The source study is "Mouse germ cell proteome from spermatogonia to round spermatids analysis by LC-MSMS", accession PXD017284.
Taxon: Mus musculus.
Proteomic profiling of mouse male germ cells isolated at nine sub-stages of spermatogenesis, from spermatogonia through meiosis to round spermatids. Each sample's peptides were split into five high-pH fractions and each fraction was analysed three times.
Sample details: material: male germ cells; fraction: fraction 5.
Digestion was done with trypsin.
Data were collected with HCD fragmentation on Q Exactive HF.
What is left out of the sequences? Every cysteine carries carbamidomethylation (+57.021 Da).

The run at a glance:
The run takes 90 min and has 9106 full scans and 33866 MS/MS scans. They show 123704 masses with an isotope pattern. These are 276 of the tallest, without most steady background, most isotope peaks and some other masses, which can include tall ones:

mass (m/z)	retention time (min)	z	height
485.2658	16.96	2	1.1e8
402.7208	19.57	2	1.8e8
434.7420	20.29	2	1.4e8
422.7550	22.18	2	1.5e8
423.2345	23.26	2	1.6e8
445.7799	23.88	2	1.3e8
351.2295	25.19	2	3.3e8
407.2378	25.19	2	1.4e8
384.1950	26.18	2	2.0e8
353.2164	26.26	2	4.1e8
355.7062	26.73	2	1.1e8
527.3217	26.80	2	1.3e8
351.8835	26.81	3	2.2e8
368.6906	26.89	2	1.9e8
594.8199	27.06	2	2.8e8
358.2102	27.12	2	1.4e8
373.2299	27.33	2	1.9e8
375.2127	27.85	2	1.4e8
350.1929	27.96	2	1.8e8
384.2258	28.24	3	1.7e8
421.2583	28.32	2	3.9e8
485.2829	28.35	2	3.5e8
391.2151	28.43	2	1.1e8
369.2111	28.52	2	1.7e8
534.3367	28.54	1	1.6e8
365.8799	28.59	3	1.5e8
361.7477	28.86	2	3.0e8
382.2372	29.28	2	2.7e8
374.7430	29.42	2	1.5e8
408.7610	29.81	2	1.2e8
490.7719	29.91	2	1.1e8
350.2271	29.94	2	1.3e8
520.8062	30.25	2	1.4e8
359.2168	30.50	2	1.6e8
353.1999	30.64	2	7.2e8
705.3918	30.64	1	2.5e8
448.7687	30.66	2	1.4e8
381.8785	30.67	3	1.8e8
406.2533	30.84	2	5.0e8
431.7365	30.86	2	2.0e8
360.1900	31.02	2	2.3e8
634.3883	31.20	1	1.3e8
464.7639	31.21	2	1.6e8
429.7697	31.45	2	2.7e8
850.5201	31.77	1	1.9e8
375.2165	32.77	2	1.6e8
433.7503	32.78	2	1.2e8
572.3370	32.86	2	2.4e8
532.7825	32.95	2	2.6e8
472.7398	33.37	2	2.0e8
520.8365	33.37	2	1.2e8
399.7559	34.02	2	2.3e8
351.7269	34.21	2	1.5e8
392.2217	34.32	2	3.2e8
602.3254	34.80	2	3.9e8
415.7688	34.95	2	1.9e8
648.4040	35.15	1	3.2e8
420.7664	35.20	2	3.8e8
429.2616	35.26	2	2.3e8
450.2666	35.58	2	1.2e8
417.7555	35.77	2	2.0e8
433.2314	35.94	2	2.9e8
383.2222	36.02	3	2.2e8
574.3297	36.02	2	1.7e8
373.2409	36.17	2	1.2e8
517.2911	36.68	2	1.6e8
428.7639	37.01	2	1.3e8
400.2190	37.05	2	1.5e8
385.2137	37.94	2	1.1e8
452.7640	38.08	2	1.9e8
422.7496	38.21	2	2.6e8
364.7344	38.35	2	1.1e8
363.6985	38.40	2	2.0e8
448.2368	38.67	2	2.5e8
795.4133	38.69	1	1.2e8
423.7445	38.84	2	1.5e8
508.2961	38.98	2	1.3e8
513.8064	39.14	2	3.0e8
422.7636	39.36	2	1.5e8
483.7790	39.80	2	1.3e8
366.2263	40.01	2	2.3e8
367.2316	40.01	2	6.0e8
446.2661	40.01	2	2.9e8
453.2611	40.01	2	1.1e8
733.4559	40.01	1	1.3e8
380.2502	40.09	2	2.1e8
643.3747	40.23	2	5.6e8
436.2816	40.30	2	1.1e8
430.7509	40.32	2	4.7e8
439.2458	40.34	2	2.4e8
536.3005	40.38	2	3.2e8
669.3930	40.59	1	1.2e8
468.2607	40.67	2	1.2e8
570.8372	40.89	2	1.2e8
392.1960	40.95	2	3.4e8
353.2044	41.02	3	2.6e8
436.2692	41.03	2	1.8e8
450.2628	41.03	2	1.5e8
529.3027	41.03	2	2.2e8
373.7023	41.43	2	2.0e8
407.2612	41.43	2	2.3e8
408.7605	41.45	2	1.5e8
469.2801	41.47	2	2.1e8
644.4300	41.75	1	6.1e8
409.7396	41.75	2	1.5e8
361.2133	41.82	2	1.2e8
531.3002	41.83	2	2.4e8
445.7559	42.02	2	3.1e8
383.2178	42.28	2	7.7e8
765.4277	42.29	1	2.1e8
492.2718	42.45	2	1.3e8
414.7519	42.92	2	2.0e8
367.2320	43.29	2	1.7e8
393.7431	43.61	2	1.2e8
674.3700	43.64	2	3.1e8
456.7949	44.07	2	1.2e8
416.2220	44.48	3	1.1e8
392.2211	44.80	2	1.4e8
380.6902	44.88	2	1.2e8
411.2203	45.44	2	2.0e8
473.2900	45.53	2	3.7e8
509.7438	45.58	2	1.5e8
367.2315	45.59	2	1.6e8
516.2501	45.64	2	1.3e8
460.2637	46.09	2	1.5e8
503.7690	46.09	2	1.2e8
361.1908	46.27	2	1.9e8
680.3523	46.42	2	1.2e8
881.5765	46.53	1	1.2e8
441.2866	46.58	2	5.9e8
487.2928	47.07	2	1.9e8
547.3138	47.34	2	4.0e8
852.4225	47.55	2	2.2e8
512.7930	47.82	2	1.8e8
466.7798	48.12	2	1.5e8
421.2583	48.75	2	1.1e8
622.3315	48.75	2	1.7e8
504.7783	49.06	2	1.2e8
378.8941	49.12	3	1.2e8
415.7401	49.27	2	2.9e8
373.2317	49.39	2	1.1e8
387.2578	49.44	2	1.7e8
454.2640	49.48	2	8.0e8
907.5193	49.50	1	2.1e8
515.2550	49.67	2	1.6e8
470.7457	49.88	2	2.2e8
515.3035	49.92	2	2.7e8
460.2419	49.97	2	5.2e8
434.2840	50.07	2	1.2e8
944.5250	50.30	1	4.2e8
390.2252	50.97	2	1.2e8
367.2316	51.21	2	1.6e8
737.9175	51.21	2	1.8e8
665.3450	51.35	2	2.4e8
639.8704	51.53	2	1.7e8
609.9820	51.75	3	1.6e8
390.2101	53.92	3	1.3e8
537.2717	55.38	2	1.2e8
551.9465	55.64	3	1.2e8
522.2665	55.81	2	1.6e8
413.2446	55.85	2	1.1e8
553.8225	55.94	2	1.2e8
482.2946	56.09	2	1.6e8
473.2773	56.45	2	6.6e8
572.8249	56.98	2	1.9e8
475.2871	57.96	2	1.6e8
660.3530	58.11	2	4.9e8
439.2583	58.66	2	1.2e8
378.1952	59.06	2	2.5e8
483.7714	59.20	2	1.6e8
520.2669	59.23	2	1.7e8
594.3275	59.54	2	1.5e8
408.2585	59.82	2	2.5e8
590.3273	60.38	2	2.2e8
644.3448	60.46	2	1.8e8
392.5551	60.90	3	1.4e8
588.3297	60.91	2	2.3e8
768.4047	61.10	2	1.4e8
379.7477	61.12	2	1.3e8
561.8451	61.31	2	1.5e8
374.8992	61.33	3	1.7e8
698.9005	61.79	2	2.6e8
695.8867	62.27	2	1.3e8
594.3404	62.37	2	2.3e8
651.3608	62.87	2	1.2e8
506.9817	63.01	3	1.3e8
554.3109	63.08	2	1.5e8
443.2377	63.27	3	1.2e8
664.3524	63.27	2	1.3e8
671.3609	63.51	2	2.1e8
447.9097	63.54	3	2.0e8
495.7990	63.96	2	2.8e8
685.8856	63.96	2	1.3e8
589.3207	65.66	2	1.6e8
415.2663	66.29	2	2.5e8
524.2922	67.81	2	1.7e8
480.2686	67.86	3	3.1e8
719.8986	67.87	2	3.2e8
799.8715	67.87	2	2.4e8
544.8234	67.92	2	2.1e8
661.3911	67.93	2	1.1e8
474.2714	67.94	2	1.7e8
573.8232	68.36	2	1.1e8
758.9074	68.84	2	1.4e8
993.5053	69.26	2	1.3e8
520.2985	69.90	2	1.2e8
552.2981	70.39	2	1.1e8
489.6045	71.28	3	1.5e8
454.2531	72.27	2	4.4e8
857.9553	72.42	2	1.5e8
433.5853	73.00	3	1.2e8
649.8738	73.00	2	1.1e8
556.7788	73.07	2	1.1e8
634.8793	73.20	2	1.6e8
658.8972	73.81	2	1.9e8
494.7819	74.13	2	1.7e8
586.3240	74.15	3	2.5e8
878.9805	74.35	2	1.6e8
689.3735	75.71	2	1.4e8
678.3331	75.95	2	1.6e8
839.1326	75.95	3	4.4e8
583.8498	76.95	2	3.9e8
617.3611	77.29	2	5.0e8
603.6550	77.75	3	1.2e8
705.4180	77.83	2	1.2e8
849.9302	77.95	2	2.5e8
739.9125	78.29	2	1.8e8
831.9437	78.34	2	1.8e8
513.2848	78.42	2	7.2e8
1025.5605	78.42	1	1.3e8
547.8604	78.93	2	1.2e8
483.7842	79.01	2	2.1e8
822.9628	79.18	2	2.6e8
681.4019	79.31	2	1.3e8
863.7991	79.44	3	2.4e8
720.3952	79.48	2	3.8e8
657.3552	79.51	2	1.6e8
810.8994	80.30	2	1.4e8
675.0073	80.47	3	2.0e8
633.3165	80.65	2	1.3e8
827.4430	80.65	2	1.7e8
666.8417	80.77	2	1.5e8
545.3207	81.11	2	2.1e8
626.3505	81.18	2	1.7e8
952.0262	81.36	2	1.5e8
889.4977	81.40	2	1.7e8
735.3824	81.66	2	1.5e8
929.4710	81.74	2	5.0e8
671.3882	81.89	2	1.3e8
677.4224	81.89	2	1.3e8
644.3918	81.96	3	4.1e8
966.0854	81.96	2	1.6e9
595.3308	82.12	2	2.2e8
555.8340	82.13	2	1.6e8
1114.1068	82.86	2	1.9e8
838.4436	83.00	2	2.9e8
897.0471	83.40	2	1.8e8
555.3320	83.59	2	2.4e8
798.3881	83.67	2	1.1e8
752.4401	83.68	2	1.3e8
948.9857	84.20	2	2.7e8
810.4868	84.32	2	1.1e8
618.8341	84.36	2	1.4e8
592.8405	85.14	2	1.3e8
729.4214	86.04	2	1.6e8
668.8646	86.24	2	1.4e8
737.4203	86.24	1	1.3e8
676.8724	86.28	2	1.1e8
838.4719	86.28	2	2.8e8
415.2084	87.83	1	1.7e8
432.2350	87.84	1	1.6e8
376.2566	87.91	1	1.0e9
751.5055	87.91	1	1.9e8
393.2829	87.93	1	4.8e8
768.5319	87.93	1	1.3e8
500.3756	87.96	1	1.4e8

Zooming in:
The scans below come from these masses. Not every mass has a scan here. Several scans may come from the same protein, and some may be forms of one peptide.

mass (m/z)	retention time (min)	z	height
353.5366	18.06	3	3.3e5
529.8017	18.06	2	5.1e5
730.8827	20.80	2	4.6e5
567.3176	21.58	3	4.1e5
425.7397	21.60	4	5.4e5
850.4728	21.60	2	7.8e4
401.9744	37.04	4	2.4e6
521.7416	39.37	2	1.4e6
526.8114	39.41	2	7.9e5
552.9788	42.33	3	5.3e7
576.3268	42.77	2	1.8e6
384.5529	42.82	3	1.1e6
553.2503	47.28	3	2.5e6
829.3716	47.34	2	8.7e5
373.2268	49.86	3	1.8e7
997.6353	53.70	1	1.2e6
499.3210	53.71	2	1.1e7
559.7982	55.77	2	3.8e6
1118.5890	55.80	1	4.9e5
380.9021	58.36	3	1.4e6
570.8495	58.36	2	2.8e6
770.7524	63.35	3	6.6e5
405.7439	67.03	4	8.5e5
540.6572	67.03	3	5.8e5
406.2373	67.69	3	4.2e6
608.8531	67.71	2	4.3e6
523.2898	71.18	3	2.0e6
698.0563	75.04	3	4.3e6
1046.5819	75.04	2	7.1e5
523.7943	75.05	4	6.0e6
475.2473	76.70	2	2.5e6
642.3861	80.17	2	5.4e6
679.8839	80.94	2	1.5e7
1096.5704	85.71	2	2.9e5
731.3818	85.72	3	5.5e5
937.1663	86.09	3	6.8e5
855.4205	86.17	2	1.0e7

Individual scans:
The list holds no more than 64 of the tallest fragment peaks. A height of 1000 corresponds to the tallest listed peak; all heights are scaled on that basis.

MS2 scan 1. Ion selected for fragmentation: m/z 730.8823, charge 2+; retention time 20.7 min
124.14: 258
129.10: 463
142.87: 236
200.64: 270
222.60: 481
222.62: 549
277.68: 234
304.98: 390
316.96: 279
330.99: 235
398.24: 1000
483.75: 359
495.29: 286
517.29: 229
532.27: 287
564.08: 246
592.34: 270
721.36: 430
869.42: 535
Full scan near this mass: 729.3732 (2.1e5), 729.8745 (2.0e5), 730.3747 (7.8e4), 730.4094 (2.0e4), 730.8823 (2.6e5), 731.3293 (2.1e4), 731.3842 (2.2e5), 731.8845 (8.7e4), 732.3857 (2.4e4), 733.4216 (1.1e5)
Candidate: VGTPTRPCPPPPGK
Assignment confidence: tentative
Source protein: Epidermal growth factor receptor substrate 15 (Eps15, P42567), if the peptide is right
Assigned peaks: 129.10 a2; 398.24 y4; 483.75 b9++; 495.29 y5; 532.27 b10++; 592.34 y6; 869.42 b8

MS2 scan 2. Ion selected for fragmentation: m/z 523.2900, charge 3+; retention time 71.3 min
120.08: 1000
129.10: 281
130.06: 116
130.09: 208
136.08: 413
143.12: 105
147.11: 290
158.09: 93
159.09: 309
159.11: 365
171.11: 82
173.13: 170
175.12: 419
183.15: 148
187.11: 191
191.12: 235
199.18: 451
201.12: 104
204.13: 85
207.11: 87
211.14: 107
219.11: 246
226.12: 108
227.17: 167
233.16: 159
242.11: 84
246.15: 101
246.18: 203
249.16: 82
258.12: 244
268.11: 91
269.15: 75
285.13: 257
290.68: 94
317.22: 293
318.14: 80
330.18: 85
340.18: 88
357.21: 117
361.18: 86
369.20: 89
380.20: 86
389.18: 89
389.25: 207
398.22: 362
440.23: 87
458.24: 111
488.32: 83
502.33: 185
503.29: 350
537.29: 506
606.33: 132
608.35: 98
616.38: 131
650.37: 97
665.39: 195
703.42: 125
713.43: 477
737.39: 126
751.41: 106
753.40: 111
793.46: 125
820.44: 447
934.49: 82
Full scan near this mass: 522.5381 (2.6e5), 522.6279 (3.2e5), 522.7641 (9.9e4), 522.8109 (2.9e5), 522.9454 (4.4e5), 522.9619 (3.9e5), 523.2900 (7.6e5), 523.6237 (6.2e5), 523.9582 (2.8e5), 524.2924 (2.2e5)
Candidate: LFHPLEQSIWAVK
Assignment confidence: firm
Source protein: Oxysterol-binding protein-related protein 8 (Osbpl8, B9EJ86)
Assigned peaks: 120.08 imm F; 129.10 y1-H2O; 130.09 y1-NH3; 147.11 y1; 159.09 imm W; 159.11 y3++; 233.16 a2; 246.18 y2; 317.22 y3; 340.18 int. PLE; 369.20 b6++; 380.20 b3-H2O; 398.22 b3; 458.24 int. SIWA; 503.29 y4; 608.35 b5; 616.38 y5
Another precursor seems to contribute: SVIGMGTGAGAYILTR [z=3] - 175.12 y1; 187.11 b2; 357.21 b4; 389.25 y3; 502.33 y4; 665.39 y5; 793.46 y7

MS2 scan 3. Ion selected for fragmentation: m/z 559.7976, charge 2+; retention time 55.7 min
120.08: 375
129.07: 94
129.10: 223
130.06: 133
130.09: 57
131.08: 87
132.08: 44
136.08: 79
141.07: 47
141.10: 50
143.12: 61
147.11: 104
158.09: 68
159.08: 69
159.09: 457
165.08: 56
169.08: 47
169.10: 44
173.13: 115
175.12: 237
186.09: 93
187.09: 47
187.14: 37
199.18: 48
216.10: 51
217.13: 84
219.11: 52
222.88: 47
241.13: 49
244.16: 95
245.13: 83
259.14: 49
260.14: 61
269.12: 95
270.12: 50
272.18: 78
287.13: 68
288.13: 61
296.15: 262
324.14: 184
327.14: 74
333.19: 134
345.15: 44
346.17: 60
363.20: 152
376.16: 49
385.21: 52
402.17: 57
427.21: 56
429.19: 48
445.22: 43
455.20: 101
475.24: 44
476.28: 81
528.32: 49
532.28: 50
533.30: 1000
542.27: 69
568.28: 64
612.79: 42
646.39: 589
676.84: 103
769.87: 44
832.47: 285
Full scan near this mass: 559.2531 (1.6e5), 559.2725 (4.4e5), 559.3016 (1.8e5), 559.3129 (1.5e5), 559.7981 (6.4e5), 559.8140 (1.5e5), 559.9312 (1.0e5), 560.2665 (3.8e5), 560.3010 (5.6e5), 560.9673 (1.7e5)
Candidate: AGGTWLGISTR
Assignment confidence: firm
Source protein: Transport and Golgi organization 2 homolog (Tango2, P54797)
Assigned peaks: 129.07 b2; 131.08 int. GT-CO; 141.07 int. GT-H2O; 158.09 a3; 159.08 int. GT; 159.09 imm W; 175.12 y1; 186.09 b3; 216.10 int. GGT; 259.14 y2-NH3; 260.14 int. TW-CO; 269.12 b4-H2O; 270.12 int. TW-H2O; 287.13 b4; 288.13 int. TW; 327.14 int. GTW-H2O; 345.15 int. GTW; 346.17 y3-NH3; 363.20 y3; 402.17 int. GGTW; 455.20 b5-H2O; 476.28 y4; 533.30 y5; 646.39 y6; 832.47 y7

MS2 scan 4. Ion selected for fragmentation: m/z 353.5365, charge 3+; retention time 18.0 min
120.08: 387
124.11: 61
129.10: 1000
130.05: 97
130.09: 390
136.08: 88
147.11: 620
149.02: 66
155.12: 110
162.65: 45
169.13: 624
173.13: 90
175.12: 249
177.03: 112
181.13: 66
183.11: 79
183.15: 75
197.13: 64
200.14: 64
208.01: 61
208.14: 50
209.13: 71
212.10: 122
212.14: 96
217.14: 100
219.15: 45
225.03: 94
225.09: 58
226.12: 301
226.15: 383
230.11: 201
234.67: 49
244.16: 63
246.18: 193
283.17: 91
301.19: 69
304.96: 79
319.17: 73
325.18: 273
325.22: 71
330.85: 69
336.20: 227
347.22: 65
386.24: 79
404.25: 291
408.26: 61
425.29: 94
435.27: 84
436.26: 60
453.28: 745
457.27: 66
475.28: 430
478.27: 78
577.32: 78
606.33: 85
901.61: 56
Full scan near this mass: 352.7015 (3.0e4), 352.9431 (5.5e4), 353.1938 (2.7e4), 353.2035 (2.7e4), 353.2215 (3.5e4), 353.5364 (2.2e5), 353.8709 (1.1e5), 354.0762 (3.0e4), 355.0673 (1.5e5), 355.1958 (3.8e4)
Candidate: KPQVMAGTVK
Assignment confidence: firm
Source protein: Pescadillo homolog (Pes1, Q9EQ61)
Assigned peaks: 129.10 y1-H2O; 130.09 y1-NH3; 147.11 y1; 208.14 b2-H2O; 209.13 b2-NH3; 212.10 int. AGT-H2O; 226.12 int. PQ; 226.15 b2; 230.11 int. AGT; 246.18 y2; 319.17 b6-H2O++; 325.18 int. PQV; 336.20 b3-H2O; 347.22 y3; 386.24 y4-H2O; 404.25 y4; 425.29 a4; 435.27 b4-H2O; 436.26 b4-NH3; 453.28 b4; 457.27 y5-H2O; 475.28 y5; 606.33 y6

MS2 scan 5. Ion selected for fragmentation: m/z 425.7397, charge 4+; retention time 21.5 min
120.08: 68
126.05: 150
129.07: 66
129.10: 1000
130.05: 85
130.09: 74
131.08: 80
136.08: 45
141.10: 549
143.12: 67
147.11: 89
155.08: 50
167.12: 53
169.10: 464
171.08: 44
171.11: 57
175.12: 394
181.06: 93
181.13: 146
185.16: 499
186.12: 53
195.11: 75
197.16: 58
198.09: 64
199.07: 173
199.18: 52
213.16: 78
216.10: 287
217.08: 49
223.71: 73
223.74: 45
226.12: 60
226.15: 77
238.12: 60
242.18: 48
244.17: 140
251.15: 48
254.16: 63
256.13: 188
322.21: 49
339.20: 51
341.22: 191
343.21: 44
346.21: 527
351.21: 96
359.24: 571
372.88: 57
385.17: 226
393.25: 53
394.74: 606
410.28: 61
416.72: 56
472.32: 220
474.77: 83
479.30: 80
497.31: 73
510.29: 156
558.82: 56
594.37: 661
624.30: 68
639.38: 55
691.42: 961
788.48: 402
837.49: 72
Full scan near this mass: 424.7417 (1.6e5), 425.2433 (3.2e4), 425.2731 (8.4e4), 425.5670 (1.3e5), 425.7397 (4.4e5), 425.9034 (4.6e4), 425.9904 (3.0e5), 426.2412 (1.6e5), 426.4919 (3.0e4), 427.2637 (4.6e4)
Candidate: KLPASESQAPPPRPPK
Assignment confidence: firm
Source protein: Protein THEMIS2 (Themis2, Q91YX0)
Assigned peaks: 129.10 y1-H2O; 130.09 y1-NH3; 147.11 y1; 171.11 y3++; 226.15 y2-H2O; 238.12 int. PAS-H2O; 242.18 b2; 244.17 y2; 256.13 int. PAS; 322.21 b3-NH3; 341.22 y3; 346.21 y6++; 385.17 int. PASE; 393.25 b4-NH3; 394.74 y7++; 410.28 b4; 479.30 b5-H2O; 497.31 b5; 594.37 y5; 691.42 y6; 788.48 y7

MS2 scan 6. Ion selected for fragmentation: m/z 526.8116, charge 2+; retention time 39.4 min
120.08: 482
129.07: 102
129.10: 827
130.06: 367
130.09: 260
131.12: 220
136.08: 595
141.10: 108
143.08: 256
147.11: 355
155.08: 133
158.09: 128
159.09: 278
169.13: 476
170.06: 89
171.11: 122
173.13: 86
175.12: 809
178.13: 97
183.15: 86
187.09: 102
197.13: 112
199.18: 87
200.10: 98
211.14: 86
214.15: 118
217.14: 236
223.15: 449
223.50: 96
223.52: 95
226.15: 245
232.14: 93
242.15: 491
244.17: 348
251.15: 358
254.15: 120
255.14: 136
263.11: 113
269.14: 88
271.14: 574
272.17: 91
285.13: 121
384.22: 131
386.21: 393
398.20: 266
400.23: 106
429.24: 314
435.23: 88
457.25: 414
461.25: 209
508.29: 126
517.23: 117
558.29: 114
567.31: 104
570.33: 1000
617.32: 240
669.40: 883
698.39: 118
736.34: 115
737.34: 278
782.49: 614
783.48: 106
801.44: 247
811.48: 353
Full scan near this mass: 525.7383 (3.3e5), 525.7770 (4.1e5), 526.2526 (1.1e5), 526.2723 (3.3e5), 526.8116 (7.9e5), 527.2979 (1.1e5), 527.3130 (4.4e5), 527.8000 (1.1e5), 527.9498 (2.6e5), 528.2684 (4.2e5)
Candidate: AAQLVLAGGPR
Assignment confidence: firm
Source protein: SH2B adapter protein 2 (Sh2b2, Q9JID9)
Assigned peaks: 143.08 b2; 158.09 y1-NH3; 175.12 y1; 242.15 int. LAG; 255.14 y2-NH3; 271.14 b3; 272.17 y2; 384.22 b4; 386.21 y4; 457.25 y5; 570.33 y6; 669.40 y7; 782.49 y8

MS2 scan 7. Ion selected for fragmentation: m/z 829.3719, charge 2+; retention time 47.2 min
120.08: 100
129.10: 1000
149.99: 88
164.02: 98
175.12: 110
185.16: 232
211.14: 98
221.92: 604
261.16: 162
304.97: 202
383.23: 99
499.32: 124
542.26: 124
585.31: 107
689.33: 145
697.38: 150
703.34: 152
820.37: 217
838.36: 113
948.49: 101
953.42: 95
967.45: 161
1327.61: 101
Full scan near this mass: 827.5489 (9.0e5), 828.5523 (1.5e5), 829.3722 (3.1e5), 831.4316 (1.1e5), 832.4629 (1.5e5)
Candidate: KSDCSLFMFGSHNK
Assignment confidence: good
Source protein: Ribosome production factor 2 homolog (Rpf2, Q9JJ80)
Assigned peaks: 120.08 imm F; 129.10 y1-H2O; 261.16 y2; 542.26 y5; 689.33 y6; 820.37 y7; 967.45 y8; 1327.61 y11

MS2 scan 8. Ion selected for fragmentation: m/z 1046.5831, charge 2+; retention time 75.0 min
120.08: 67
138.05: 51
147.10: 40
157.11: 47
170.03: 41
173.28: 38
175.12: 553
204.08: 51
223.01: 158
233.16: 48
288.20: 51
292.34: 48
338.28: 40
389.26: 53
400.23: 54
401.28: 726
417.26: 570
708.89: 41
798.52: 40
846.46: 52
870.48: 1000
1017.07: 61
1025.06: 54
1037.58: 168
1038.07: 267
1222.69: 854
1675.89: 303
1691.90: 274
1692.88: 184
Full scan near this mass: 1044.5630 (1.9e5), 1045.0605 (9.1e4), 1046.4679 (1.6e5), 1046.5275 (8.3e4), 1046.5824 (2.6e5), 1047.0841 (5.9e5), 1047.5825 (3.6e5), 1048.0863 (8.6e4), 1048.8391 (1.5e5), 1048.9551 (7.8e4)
Candidate: LFRPVAADGQLHTLGDLLR
Assignment confidence: good
Source protein: Autophagy protein 5 (Atg5, Q99J83)
Assigned peaks: 120.08 imm F; 157.11 y1-H2O; 175.12 y1; 233.16 a2; 288.20 y2; 389.26 a3; 400.23 b3-NH3; 401.28 y3; 417.26 b3; 846.46 b16++; 870.48 b8; 1037.58 precursor-H2O++; 1038.07 precursor-NH3++; 1222.69 y11; 1675.89 y16

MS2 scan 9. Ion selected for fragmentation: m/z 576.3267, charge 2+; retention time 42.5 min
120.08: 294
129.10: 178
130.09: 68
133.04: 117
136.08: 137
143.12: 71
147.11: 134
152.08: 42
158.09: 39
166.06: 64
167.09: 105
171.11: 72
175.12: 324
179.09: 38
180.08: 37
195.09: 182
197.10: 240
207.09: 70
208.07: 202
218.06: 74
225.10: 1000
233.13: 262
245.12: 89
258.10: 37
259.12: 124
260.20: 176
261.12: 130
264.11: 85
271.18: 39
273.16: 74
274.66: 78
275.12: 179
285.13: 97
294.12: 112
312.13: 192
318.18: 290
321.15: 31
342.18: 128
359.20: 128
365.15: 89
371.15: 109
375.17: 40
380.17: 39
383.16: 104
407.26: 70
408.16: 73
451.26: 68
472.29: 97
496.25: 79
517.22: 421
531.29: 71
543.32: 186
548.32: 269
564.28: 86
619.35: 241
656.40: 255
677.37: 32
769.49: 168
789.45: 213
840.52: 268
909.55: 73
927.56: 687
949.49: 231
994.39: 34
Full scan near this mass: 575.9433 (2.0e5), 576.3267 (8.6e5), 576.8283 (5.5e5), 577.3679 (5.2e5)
Candidate: SHSALLALPSR
Assignment confidence: firm
Source protein: RNA helicase Mov10l1 (Mov10l1, Q99MV5)
Assigned peaks: 158.09 y1-NH3; 175.12 y1; 197.10 a2; 207.09 b2-H2O; 225.10 b2; 245.12 y2-NH3; 294.12 b3-H2O; 312.13 b3; 359.20 y3; 365.15 b4-H2O; 383.16 b4; 472.29 y4; 496.25 b5; 543.32 y5; 656.40 y6; 769.49 y7; 840.52 y8; 909.55 y9-H2O; 927.56 y9
Another precursor seems to contribute: HHNQPYCGIAPYIR [z=3] - 275.12 b2; 451.26 y3; 517.22 b4; 548.32 y4; 619.35 y5; 789.45 y7; 949.49 y8; 994.39 b8

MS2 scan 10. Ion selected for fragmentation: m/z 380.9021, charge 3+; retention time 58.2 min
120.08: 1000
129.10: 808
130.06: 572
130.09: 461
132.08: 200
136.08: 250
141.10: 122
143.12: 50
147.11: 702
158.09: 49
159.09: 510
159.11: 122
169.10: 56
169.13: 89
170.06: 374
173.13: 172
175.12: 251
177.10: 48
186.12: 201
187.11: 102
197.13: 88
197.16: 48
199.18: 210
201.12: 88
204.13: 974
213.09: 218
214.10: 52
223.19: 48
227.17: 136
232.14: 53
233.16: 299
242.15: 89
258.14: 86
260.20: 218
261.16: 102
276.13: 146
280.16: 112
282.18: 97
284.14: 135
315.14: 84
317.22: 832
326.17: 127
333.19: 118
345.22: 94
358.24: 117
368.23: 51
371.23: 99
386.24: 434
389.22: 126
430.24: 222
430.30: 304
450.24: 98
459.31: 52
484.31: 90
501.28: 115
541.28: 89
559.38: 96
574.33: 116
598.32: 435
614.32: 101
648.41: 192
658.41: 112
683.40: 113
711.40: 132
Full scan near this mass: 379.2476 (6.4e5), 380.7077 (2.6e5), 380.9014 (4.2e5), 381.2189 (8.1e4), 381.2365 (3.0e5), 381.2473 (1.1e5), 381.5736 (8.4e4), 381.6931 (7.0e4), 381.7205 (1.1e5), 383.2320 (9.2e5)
Candidate: KSGLPDLILGK
Assignment confidence: firm
Source protein: Epidermal growth factor receptor substrate 15 (Eps15, P42567)
Assigned peaks: 129.10 y1-H2O; 130.09 y1-NH3; 147.11 y1; 159.11 y3++; 186.12 y2-H2O; 187.11 y2-NH3; 204.13 y2; 242.15 b5++; 258.14 int. SGL; 317.22 y3; 326.17 int. LPD; 358.24 a4; 368.23 b4-H2O; 386.24 b4; 430.30 y4; 598.32 b6; 658.41 y6; 683.40 a7; 711.40 b7

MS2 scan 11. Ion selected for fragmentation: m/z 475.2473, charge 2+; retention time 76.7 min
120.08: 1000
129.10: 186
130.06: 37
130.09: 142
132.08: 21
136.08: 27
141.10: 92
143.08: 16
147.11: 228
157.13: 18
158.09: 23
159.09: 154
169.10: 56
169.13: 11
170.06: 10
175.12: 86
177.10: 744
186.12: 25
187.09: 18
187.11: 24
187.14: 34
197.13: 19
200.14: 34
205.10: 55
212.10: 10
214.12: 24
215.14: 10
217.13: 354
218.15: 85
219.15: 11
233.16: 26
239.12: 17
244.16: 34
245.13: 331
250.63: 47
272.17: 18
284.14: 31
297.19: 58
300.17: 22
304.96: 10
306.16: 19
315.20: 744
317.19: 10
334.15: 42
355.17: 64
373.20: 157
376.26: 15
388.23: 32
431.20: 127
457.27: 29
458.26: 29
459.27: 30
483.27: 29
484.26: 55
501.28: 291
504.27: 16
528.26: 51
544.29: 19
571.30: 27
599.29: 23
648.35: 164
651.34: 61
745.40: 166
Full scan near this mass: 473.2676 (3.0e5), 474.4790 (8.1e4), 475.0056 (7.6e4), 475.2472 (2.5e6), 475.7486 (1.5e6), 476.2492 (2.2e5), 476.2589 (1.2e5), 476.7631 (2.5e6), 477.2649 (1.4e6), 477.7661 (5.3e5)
Candidate: GFPFWPAK
Assignment confidence: firm
Source protein: Protein kinase C binding protein 1 (Zmynd8, Q80Y82)
Assigned peaks: 120.08 imm F; 129.10 y1-H2O; 130.09 y1-NH3; 141.10 int. PA-CO; 147.11 y1; 159.09 imm W; 169.10 int. PA; 177.10 a2; 187.09 b2-H2O; 200.14 y2-H2O; 205.10 b2; 217.13 int. FP-CO; 218.15 y2; 245.13 int. FP; 284.14 b3-H2O; 297.19 y3-H2O; 306.16 int. FW-CO; 315.20 y3; 334.15 int. FW; 355.17 int. WPA; 373.20 y6++; 431.20 b4-H2O; 483.27 y4-H2O; 484.26 y4-NH3; 501.28 y4; 528.26 int. PFWP; 599.29 int. PFWPA; 648.35 y5; 745.40 y6

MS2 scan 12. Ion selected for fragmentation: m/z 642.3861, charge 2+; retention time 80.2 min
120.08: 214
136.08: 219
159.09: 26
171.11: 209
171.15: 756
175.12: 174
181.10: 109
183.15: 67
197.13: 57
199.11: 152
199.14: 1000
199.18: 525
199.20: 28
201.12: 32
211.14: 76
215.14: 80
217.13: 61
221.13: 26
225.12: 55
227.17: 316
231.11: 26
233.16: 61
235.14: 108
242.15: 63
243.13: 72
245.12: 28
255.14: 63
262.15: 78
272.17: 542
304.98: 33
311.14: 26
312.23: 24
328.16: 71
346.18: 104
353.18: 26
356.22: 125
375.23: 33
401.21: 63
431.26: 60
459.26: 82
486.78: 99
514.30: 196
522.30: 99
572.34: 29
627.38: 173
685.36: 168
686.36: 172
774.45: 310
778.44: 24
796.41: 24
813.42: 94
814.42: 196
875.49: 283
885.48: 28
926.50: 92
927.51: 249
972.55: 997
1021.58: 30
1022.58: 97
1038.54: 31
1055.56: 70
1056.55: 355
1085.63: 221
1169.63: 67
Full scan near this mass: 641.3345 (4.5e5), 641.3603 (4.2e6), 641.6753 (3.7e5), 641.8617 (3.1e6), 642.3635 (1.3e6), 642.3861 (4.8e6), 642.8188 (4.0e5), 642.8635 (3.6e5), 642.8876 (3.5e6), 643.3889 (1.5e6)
Candidate: VVLPTFILEPR
Assignment confidence: firm
Source protein: Oxysterol-binding protein-related protein 8 (Osbpl8, B9EJ86)
Assigned peaks: 120.08 imm F; 171.15 a2; 175.12 y1; 183.15 int. LP-CO; 199.14 b2; 211.14 int. LP; 215.14 int. LE-CO; 225.12 int. LE-H2O; 243.13 int. LE; 255.14 y2-NH3; 272.17 y2; 312.23 b3; 328.16 int. PTF-H2O; 346.18 int. PTF; 401.21 y3; 459.26 int. LPTF; 486.78 y8++; 514.30 y4; 572.34 int. PTFIL; 627.38 y5; 774.45 y6; 875.49 y7; 972.55 y8; 1085.63 y9
Another precursor seems to contribute: LLELQYFISR [z=2] - 227.17 b2; 262.15 y2; 356.22 b3; 375.23 y3; 522.30 y4; 685.36 y5; 813.42 y6; 926.50 y7

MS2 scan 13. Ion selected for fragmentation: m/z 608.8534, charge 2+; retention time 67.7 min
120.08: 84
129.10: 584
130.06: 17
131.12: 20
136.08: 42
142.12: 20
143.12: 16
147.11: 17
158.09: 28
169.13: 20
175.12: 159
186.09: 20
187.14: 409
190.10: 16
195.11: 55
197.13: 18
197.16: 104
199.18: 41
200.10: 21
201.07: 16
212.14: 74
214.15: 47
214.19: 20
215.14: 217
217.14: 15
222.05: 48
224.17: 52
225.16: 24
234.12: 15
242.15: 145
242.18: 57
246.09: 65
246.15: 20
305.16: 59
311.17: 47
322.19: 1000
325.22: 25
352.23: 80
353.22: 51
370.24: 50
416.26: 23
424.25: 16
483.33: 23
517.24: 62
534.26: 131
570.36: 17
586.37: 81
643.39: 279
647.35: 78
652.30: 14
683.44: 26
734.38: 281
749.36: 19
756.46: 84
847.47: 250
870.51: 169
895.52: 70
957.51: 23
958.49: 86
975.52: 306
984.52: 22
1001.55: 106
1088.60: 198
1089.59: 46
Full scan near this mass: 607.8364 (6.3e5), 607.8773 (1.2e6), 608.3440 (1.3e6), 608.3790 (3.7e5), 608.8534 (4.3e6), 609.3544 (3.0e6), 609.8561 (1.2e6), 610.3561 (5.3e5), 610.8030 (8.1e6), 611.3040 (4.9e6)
Candidate: KLQLSLPDFR
Assignment confidence: firm
Source protein: Pescadillo homolog (Pes1, Q9EQ61)
Assigned peaks: 120.08 imm F; 158.09 y1-NH3; 175.12 y1; 214.15 int. LQ-CO; 214.19 a2; 224.17 b2-H2O; 225.16 b2-NH3; 242.15 int. LQ; 242.18 b2; 305.16 y2-NH3; 322.19 y2; 352.23 b3-H2O; 353.22 b3-NH3; 370.24 b3; 483.33 b4; 517.24 y4-NH3; 534.26 y4; 570.36 b5; 647.35 y5; 683.44 b6; 734.38 y6; 847.47 y7; 895.52 b8; 957.51 y8-H2O; 958.49 y8-NH3; 975.52 y8; 1088.60 y9

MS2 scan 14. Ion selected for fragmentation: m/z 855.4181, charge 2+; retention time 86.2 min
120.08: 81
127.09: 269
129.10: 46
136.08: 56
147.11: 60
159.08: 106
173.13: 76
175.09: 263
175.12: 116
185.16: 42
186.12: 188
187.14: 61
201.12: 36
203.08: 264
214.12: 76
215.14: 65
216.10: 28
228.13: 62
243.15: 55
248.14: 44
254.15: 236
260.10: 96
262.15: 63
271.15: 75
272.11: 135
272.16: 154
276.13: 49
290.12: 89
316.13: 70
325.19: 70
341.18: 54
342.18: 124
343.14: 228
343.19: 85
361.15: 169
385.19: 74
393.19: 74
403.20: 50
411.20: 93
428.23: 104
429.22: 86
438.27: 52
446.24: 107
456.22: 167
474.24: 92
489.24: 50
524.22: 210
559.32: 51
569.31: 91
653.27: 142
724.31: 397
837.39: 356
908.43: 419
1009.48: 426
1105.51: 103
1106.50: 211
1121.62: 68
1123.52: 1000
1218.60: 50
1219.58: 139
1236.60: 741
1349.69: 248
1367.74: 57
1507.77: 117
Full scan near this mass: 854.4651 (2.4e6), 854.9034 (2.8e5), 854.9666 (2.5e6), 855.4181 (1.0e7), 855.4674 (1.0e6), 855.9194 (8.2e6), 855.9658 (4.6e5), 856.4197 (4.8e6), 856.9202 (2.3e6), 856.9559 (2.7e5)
Candidate: AMGTLLNTAIAEMMSR
Assignment confidence: firm
Source protein: Centromere/kinetochore protein zw10 homolog (Zw10, O54692)
Assigned peaks: 159.08 int. GT; 175.09 a2; 175.12 y1; 187.14 int. TL-CO; 203.08 b2; 215.14 int. TL; 216.10 int. NT; 228.13 int. LN; 254.15 int. GTL-H2O; 260.10 b3; 262.15 y2; 272.11 int. MGT-H2O; 272.16 int. GTL; 290.12 int. MGT; 343.14 b4-H2O; 361.15 b4; 393.19 y3; 403.20 int. MGTL; 446.24 a5; 456.22 b5-H2O; 474.24 b5; 524.22 y4; 569.31 b6-H2O; 653.27 y5; 724.31 y6; 837.39 y7; 908.43 y8; 1009.48 y9; 1105.51 y10-H2O; 1106.50 y10-NH3; 1123.52 y10; 1218.60 y11-H2O; 1219.58 y11-NH3; 1236.60 y11; 1349.69 y12; 1507.77 y14

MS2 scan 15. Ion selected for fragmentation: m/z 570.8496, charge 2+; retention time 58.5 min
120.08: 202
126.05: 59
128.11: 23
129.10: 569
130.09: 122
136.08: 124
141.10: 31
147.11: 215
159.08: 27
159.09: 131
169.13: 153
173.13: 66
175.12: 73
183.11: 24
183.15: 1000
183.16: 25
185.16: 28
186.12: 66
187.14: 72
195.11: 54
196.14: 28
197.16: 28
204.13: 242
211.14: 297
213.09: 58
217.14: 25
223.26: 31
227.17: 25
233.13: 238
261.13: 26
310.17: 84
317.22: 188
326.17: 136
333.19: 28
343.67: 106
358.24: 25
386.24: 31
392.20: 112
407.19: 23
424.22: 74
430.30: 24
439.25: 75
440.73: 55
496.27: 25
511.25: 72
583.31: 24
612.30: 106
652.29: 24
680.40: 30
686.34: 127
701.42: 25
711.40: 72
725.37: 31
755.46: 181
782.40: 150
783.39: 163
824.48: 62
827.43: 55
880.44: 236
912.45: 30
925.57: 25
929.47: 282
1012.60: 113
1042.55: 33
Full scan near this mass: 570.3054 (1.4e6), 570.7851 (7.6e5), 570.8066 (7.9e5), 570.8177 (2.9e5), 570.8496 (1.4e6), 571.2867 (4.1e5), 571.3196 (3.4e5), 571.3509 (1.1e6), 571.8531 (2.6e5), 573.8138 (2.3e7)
The same neutral mass as scan 10, in a different charge state and at about the same time. The peaks in common include scan 10's b4, b7, y1, y2, y3 and y4.
Candidate: KSGLPDLILGK
Assignment confidence: firm
Source protein: Epidermal growth factor receptor substrate 15 (Eps15, P42567)
Assigned peaks: 129.10 y1-H2O; 130.09 y1-NH3; 147.11 y1; 186.12 y2-H2O; 204.13 y2; 317.22 y3; 358.24 a4; 386.24 b4; 430.30 y4; 711.40 b7; 755.46 y7; 824.48 b8; 925.57 y9; 1012.60 y10

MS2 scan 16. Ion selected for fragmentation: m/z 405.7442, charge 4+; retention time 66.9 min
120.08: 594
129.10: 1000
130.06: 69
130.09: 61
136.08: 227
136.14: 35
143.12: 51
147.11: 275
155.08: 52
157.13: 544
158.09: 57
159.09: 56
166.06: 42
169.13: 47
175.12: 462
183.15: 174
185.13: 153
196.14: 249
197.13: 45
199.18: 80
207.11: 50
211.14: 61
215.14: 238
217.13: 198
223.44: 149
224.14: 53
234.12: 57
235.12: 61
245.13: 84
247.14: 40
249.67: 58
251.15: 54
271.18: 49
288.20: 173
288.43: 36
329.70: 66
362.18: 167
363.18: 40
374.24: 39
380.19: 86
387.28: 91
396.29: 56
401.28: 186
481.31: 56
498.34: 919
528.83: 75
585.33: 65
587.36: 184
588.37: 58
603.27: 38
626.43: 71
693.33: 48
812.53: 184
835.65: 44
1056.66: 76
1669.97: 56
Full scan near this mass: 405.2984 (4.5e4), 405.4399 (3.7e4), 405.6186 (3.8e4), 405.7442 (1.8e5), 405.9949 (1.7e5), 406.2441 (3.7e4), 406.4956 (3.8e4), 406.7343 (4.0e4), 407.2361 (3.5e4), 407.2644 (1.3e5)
Candidate: ALELHPFSVKPLLR
Assignment confidence: firm
Source protein: Sperm-associated antigen 1 (Spag1, Q80ZX8)
Assigned peaks: 120.08 imm F; 157.13 a2; 158.09 y1-NH3; 175.12 y1; 183.15 int. PL-CO; 185.13 b2; 211.14 int. PL; 217.13 int. PF-CO; 235.12 int. HP; 245.13 int. PF; 249.67 y4++; 251.15 int. LH; 271.18 y2-NH3; 288.20 y2; 362.18 int. ELH-H2O; 380.19 int. ELH; 401.28 y3; 481.31 y4-NH3; 498.34 y4; 528.83 y9++; 626.43 y5; 812.53 y7; 1056.66 y9

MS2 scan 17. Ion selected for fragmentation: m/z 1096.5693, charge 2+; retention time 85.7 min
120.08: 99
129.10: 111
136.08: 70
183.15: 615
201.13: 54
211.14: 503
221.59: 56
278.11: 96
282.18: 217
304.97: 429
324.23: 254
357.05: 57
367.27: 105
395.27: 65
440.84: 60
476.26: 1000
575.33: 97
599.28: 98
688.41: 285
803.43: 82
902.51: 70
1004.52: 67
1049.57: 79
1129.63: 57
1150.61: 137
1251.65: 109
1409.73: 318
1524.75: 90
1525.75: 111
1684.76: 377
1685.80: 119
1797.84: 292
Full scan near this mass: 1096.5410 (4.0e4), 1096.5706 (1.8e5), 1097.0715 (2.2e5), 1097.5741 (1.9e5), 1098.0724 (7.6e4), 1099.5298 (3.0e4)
Candidate: LAPILCDGTTTFVDLVPGFR
Assignment confidence: firm
Source protein: Centromere/kinetochore protein zw10 homolog (Zw10, O54692)
Assigned peaks: 120.08 imm F; 183.15 int. PI-CO; 211.14 int. PI; 282.18 b3; 324.23 int. PIL; 367.27 a4; 395.27 b4; 476.26 y4; 575.33 y5; 599.28 int. PILCD; 688.41 y6; 803.43 y7; 902.51 y8; 1004.52 y18++; 1049.57 y9; 1150.61 y10; 1251.65 y11; 1409.73 y13; 1524.75 y14; 1525.75 y14 iso1; 1684.76 y15; 1797.84 y16

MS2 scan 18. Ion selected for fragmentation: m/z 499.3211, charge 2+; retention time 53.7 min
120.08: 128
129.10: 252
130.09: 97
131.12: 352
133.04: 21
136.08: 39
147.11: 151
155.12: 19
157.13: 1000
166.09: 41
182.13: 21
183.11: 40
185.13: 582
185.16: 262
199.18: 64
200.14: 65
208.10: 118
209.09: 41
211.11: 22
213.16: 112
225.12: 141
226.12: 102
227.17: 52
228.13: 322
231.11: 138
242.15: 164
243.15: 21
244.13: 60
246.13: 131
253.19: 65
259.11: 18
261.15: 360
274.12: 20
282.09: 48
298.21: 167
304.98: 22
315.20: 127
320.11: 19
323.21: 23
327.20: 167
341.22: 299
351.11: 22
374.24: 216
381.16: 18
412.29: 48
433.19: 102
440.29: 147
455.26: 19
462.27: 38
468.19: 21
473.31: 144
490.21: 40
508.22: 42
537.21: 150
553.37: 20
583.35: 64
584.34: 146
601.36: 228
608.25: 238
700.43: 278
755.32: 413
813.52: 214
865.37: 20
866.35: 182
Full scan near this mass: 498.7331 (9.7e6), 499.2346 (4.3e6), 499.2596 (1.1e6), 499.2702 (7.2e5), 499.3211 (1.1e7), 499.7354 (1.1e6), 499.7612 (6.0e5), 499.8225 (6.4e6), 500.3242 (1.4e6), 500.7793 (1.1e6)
Candidate: ALLVQVINK
Assignment confidence: firm
Source protein: CCAAT/enhancer-binding protein zeta (Cebpz, P53569)
Assigned peaks: 129.10 y1-H2O; 130.09 y1-NH3; 147.11 y1; 157.13 a2; 185.13 b2; 185.16 int. LV-CO; 199.18 int. LL-CO; 200.14 int. VQ-CO; 213.16 int. LV; 227.17 int. LL; 228.13 int. VQ; 244.13 y2-NH3; 261.15 y2; 298.21 b3; 327.20 int. VQV; 341.22 int. LVQ; 374.24 y3; 440.29 int. LVQV; 455.26 int. QVIN; 473.31 y4; 584.34 y5-NH3; 601.36 y5; 700.43 y6; 813.52 y7

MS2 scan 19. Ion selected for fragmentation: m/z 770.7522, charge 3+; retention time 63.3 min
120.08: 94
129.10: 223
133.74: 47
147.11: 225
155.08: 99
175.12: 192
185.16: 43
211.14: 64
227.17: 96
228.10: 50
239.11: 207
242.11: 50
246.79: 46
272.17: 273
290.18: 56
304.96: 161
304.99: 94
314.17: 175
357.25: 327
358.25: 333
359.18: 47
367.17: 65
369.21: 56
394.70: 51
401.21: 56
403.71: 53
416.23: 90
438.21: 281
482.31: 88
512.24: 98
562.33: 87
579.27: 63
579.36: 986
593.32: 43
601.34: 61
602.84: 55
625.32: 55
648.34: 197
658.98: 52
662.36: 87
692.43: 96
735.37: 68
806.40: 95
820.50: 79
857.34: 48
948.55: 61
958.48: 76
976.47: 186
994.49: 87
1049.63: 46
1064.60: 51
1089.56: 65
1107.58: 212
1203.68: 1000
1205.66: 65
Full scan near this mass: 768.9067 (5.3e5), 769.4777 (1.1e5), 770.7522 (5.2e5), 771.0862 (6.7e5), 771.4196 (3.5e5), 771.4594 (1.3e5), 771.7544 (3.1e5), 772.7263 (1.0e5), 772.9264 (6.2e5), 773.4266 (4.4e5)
Candidate: THQAPISASTLPGTGAQLPPLPR
Assignment confidence: firm
Source protein: Dual specificity tyrosine-phosphorylation-regulated kinase 1B (Dyrk1b, Q9Z188)
Assigned peaks: 155.08 int. PG; 175.12 y1; 211.14 int. PI; 239.11 b2; 272.17 y2; 290.18 y5++; 359.18 b7-H2O++; 367.17 b3; 394.70 b8-H2O++; 403.71 b8++; 438.21 b4; 482.31 y4; 512.24 int. PGTGAQ; 562.33 y5-NH3; 579.36 y5; 648.34 b6; 692.43 y6; 735.37 b7; 806.40 b8; 820.50 y7; 948.55 y9; 976.47 b10-H2O; 994.49 b10; 1089.56 b11-H2O; 1107.58 b11; 1203.68 y12

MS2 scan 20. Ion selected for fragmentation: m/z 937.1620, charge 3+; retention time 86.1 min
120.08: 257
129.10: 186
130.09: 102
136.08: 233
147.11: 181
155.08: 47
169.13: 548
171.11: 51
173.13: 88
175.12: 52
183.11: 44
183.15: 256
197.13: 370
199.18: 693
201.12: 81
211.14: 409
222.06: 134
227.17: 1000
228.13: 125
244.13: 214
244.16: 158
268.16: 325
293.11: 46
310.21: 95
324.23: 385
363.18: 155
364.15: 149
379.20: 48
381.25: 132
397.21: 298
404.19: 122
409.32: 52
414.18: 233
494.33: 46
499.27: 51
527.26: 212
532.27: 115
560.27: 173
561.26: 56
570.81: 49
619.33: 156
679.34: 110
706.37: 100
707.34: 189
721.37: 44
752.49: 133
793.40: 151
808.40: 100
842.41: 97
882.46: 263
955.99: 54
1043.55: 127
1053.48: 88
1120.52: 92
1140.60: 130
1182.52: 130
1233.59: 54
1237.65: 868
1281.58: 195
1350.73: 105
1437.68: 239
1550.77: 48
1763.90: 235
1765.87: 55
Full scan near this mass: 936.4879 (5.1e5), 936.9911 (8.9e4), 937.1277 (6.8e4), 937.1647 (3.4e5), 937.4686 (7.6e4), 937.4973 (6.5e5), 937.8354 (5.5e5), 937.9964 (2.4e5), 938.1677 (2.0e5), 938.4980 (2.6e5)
Candidate: LLLPVAEYFPGMQLPPHLSPFVSEK
Assignment confidence: good
Source protein: Pescadillo homolog (Pes1, Q9EQ61)
Assigned peaks: 120.08 imm F; 129.10 y1-H2O; 130.09 y1-NH3; 136.08 imm Y; 147.11 y1; 155.08 int. PG; 169.13 int. PV-CO; 171.11 int. VA; 173.13 int. LS-CO; 183.11 int. LS-H2O; 183.15 int. LP-CO; 197.13 int. PV; 199.18 a2; 201.12 int. LS; 211.14 int. LP; 227.17 b2; 268.16 int. PVA; 293.11 int. EY; 310.21 int. LPV; 324.23 int. LLP; 363.18 y3; 364.15 int. AEY; 381.25 int. LPVA; 397.21 y7++; 414.18 int. PGMQ; 527.26 int. PGMQL; 560.27 int. PVAEY; 570.81 y10++; 619.33 y11++; 706.37 y6; 707.34 int. PVAEYF; 793.40 y7; 882.46 y16++; 955.99 y17++; 1043.55 y9; 1140.60 y10; 1237.65 y11; 1350.73 y12; 1763.90 y16

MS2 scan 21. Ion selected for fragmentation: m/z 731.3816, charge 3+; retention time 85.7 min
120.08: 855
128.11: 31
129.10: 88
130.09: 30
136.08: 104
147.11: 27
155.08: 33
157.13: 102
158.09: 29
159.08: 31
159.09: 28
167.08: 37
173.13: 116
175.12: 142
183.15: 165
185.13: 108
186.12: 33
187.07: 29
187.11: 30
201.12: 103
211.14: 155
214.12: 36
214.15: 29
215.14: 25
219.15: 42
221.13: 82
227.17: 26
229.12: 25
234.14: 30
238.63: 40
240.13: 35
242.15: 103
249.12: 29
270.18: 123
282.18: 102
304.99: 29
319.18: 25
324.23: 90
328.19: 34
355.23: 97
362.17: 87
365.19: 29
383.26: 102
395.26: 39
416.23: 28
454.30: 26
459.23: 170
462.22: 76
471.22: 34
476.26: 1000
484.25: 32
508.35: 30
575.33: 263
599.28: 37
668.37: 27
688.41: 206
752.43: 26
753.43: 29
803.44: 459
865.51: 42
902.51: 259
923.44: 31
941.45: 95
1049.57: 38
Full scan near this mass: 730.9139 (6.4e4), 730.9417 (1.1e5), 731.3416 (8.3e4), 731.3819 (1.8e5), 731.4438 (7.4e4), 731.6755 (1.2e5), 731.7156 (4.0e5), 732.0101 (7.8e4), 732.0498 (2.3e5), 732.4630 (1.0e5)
The same neutral mass as scan 17, at another charge and at about the same time. Shared peaks include scan 17's b3, b4, y4, y5, y6, y7, y8 and y9.
Candidate: LAPILCDGTTTFVDLVPGFR
Assignment confidence: firm
Source protein: Centromere/kinetochore protein zw10 homolog (Zw10, O54692)
Assigned peaks: 120.08 imm F; 155.08 int. PG; 157.13 a2; 158.09 y1-NH3; 159.08 int. GT; 175.12 y1; 183.15 int. PI-CO; 185.13 b2; 201.12 int. DL-CO; 211.14 int. PI; 221.13 int. TF-CO; 227.17 int. IL; 229.12 int. DL; 238.63 y4++; 249.12 int. TF; 282.18 b3; 324.23 int. PIL; 328.19 int. VDL; 362.17 int. FVD; 395.26 b4; 459.23 y4-NH3; 476.26 y4; 484.25 int. PILC; 508.35 b5; 575.33 y5; 599.28 int. PILCD; 668.37 b6; 688.41 y6; 803.44 y7; 902.51 y8; 1049.57 y9

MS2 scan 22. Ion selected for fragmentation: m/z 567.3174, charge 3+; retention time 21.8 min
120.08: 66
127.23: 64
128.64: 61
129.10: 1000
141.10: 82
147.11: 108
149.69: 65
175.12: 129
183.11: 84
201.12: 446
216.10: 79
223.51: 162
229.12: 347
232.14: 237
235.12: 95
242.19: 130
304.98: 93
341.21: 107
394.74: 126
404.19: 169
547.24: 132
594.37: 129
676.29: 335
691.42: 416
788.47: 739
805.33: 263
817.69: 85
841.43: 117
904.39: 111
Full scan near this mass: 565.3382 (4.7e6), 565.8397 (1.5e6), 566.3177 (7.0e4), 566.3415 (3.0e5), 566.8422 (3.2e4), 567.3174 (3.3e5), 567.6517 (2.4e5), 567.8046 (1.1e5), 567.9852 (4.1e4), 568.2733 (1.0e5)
The same neutral mass as scan 5, at another charge and at about the same time. Shared peaks include that scan's b2, y1, y5, y6, y7 and y7++.
Candidate: KLPASESQAPPPRPPK
Assignment confidence: good
Source protein: Protein THEMIS2 (Themis2, Q91YX0)
Assigned peaks: 129.10 y1-H2O; 147.11 y1; 242.19 b2; 394.74 y7++; 594.37 y5; 691.42 y6; 788.47 y7; 841.43 b8

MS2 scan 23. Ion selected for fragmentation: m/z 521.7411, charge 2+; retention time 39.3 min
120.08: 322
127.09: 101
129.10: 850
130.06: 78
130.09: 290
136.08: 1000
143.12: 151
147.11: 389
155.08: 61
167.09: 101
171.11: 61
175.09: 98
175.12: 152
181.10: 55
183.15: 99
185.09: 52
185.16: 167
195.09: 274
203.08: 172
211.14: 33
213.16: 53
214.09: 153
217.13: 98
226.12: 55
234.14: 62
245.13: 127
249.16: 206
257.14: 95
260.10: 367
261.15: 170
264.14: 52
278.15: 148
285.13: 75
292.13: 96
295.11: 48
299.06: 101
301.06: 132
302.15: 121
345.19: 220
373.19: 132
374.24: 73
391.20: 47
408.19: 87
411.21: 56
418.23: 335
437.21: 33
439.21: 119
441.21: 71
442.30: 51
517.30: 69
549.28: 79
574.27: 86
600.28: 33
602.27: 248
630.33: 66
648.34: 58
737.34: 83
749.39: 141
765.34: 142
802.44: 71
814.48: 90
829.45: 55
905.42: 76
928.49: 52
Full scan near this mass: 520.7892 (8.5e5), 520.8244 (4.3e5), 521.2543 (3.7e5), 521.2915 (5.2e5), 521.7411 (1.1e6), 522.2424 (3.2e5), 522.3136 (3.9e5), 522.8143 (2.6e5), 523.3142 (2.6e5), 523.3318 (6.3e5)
Candidate: HGPFYYMK
Assignment confidence: firm
Source protein: Protein kinase C binding protein 1 (Zmynd8, Q80Y82)
Assigned peaks: 120.08 imm F; 129.10 y1-H2O; 130.09 y1-NH3; 136.08 imm Y; 147.11 y1; 167.09 a2; 195.09 b2; 278.15 y2; 302.15 int. GPF; 408.19 int. PFY; 411.21 a4; 439.21 b4; 441.21 y3; 574.27 a5; 602.27 b5; 905.42 y7

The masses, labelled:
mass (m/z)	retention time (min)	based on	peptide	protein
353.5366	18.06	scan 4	KPQVMAGTVK	Pes1
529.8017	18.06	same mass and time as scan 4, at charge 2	KPQVMAGTVK	Pes1
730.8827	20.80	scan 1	VGTPTRPCPPPPGK (uncertain)	Eps15, if the peptide is right
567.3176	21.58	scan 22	KLPASESQAPPPRPPK	Themis2
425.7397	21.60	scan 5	KLPASESQAPPPRPPK	Themis2
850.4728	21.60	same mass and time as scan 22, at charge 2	KLPASESQAPPPRPPK	Themis2
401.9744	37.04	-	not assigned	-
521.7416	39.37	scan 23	HGPFYYMK	Zmynd8
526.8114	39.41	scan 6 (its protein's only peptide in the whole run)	AAQLVLAGGPR	Sh2b2 (rests on one peptide)
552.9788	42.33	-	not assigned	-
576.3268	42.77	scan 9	SHSALLALPSR	Mov10l1
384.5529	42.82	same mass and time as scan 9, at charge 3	SHSALLALPSR	Mov10l1
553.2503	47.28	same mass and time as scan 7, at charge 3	KSDCSLFMFGSHNK	Rpf2
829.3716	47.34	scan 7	KSDCSLFMFGSHNK	Rpf2
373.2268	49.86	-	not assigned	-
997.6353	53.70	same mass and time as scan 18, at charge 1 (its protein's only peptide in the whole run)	ALLVQVINK	Cebpz (rests on one peptide)
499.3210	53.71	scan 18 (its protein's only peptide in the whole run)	ALLVQVINK	Cebpz (rests on one peptide)
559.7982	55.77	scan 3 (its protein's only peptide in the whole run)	AGGTWLGISTR	Tango2 (rests on one peptide)
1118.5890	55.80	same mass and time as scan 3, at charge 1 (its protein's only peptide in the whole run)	AGGTWLGISTR	Tango2 (rests on one peptide)
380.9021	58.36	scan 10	KSGLPDLILGK	Eps15
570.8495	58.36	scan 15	KSGLPDLILGK	Eps15
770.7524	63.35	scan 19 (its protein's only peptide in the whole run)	THQAPISASTLPGTGAQLPPLPR	Dyrk1b (rests on one peptide)
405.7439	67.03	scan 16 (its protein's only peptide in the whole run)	ALELHPFSVKPLLR	Spag1 (rests on one peptide)
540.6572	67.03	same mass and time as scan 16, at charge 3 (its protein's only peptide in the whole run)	ALELHPFSVKPLLR	Spag1 (rests on one peptide)
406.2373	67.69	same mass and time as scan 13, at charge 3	KLQLSLPDFR	Pes1
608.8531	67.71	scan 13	KLQLSLPDFR	Pes1
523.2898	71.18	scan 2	LFHPLEQSIWAVK	Osbpl8
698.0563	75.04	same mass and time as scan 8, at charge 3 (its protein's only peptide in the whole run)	LFRPVAADGQLHTLGDLLR	Atg5 (rests on one peptide)
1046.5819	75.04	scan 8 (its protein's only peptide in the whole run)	LFRPVAADGQLHTLGDLLR	Atg5 (rests on one peptide)
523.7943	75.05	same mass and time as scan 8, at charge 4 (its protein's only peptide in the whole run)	LFRPVAADGQLHTLGDLLR	Atg5 (rests on one peptide)
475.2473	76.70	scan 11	GFPFWPAK	Zmynd8
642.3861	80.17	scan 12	VVLPTFILEPR	Osbpl8
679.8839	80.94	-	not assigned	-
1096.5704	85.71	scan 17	LAPILCDGTTTFVDLVPGFR	Zw10
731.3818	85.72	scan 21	LAPILCDGTTTFVDLVPGFR	Zw10
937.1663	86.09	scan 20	LLLPVAEYFPGMQLPPHLSPFVSEK	Pes1
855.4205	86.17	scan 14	AMGTLLNTAIAEMMSR	Zw10

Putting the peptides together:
- Scans 2 and 12: 2 peptides of Oxysterol-binding protein-related protein 8 (Osbpl8, B9EJ86). These scans cover residues 212-224 and 423-433 of its 889 residues.
- Scans 4, 13 and 20: 3 peptides of Pescadillo homolog (Pes1, Q9EQ61). These scans cover residues 26-35, 405-429 and 504-513 of its 584 residues.
- Scans 11 and 23: 2 peptides of Protein kinase C binding protein 1 (Zmynd8, Q80Y82). These scans cover residues 87-94 and 311-318 of its 1255 residues.
- Scans 14, 17 and 21: 2 peptides of Centromere/kinetochore protein zw10 homolog (Zw10, O54692). These scans cover residues 563-582 and 652-667 of its 779 residues.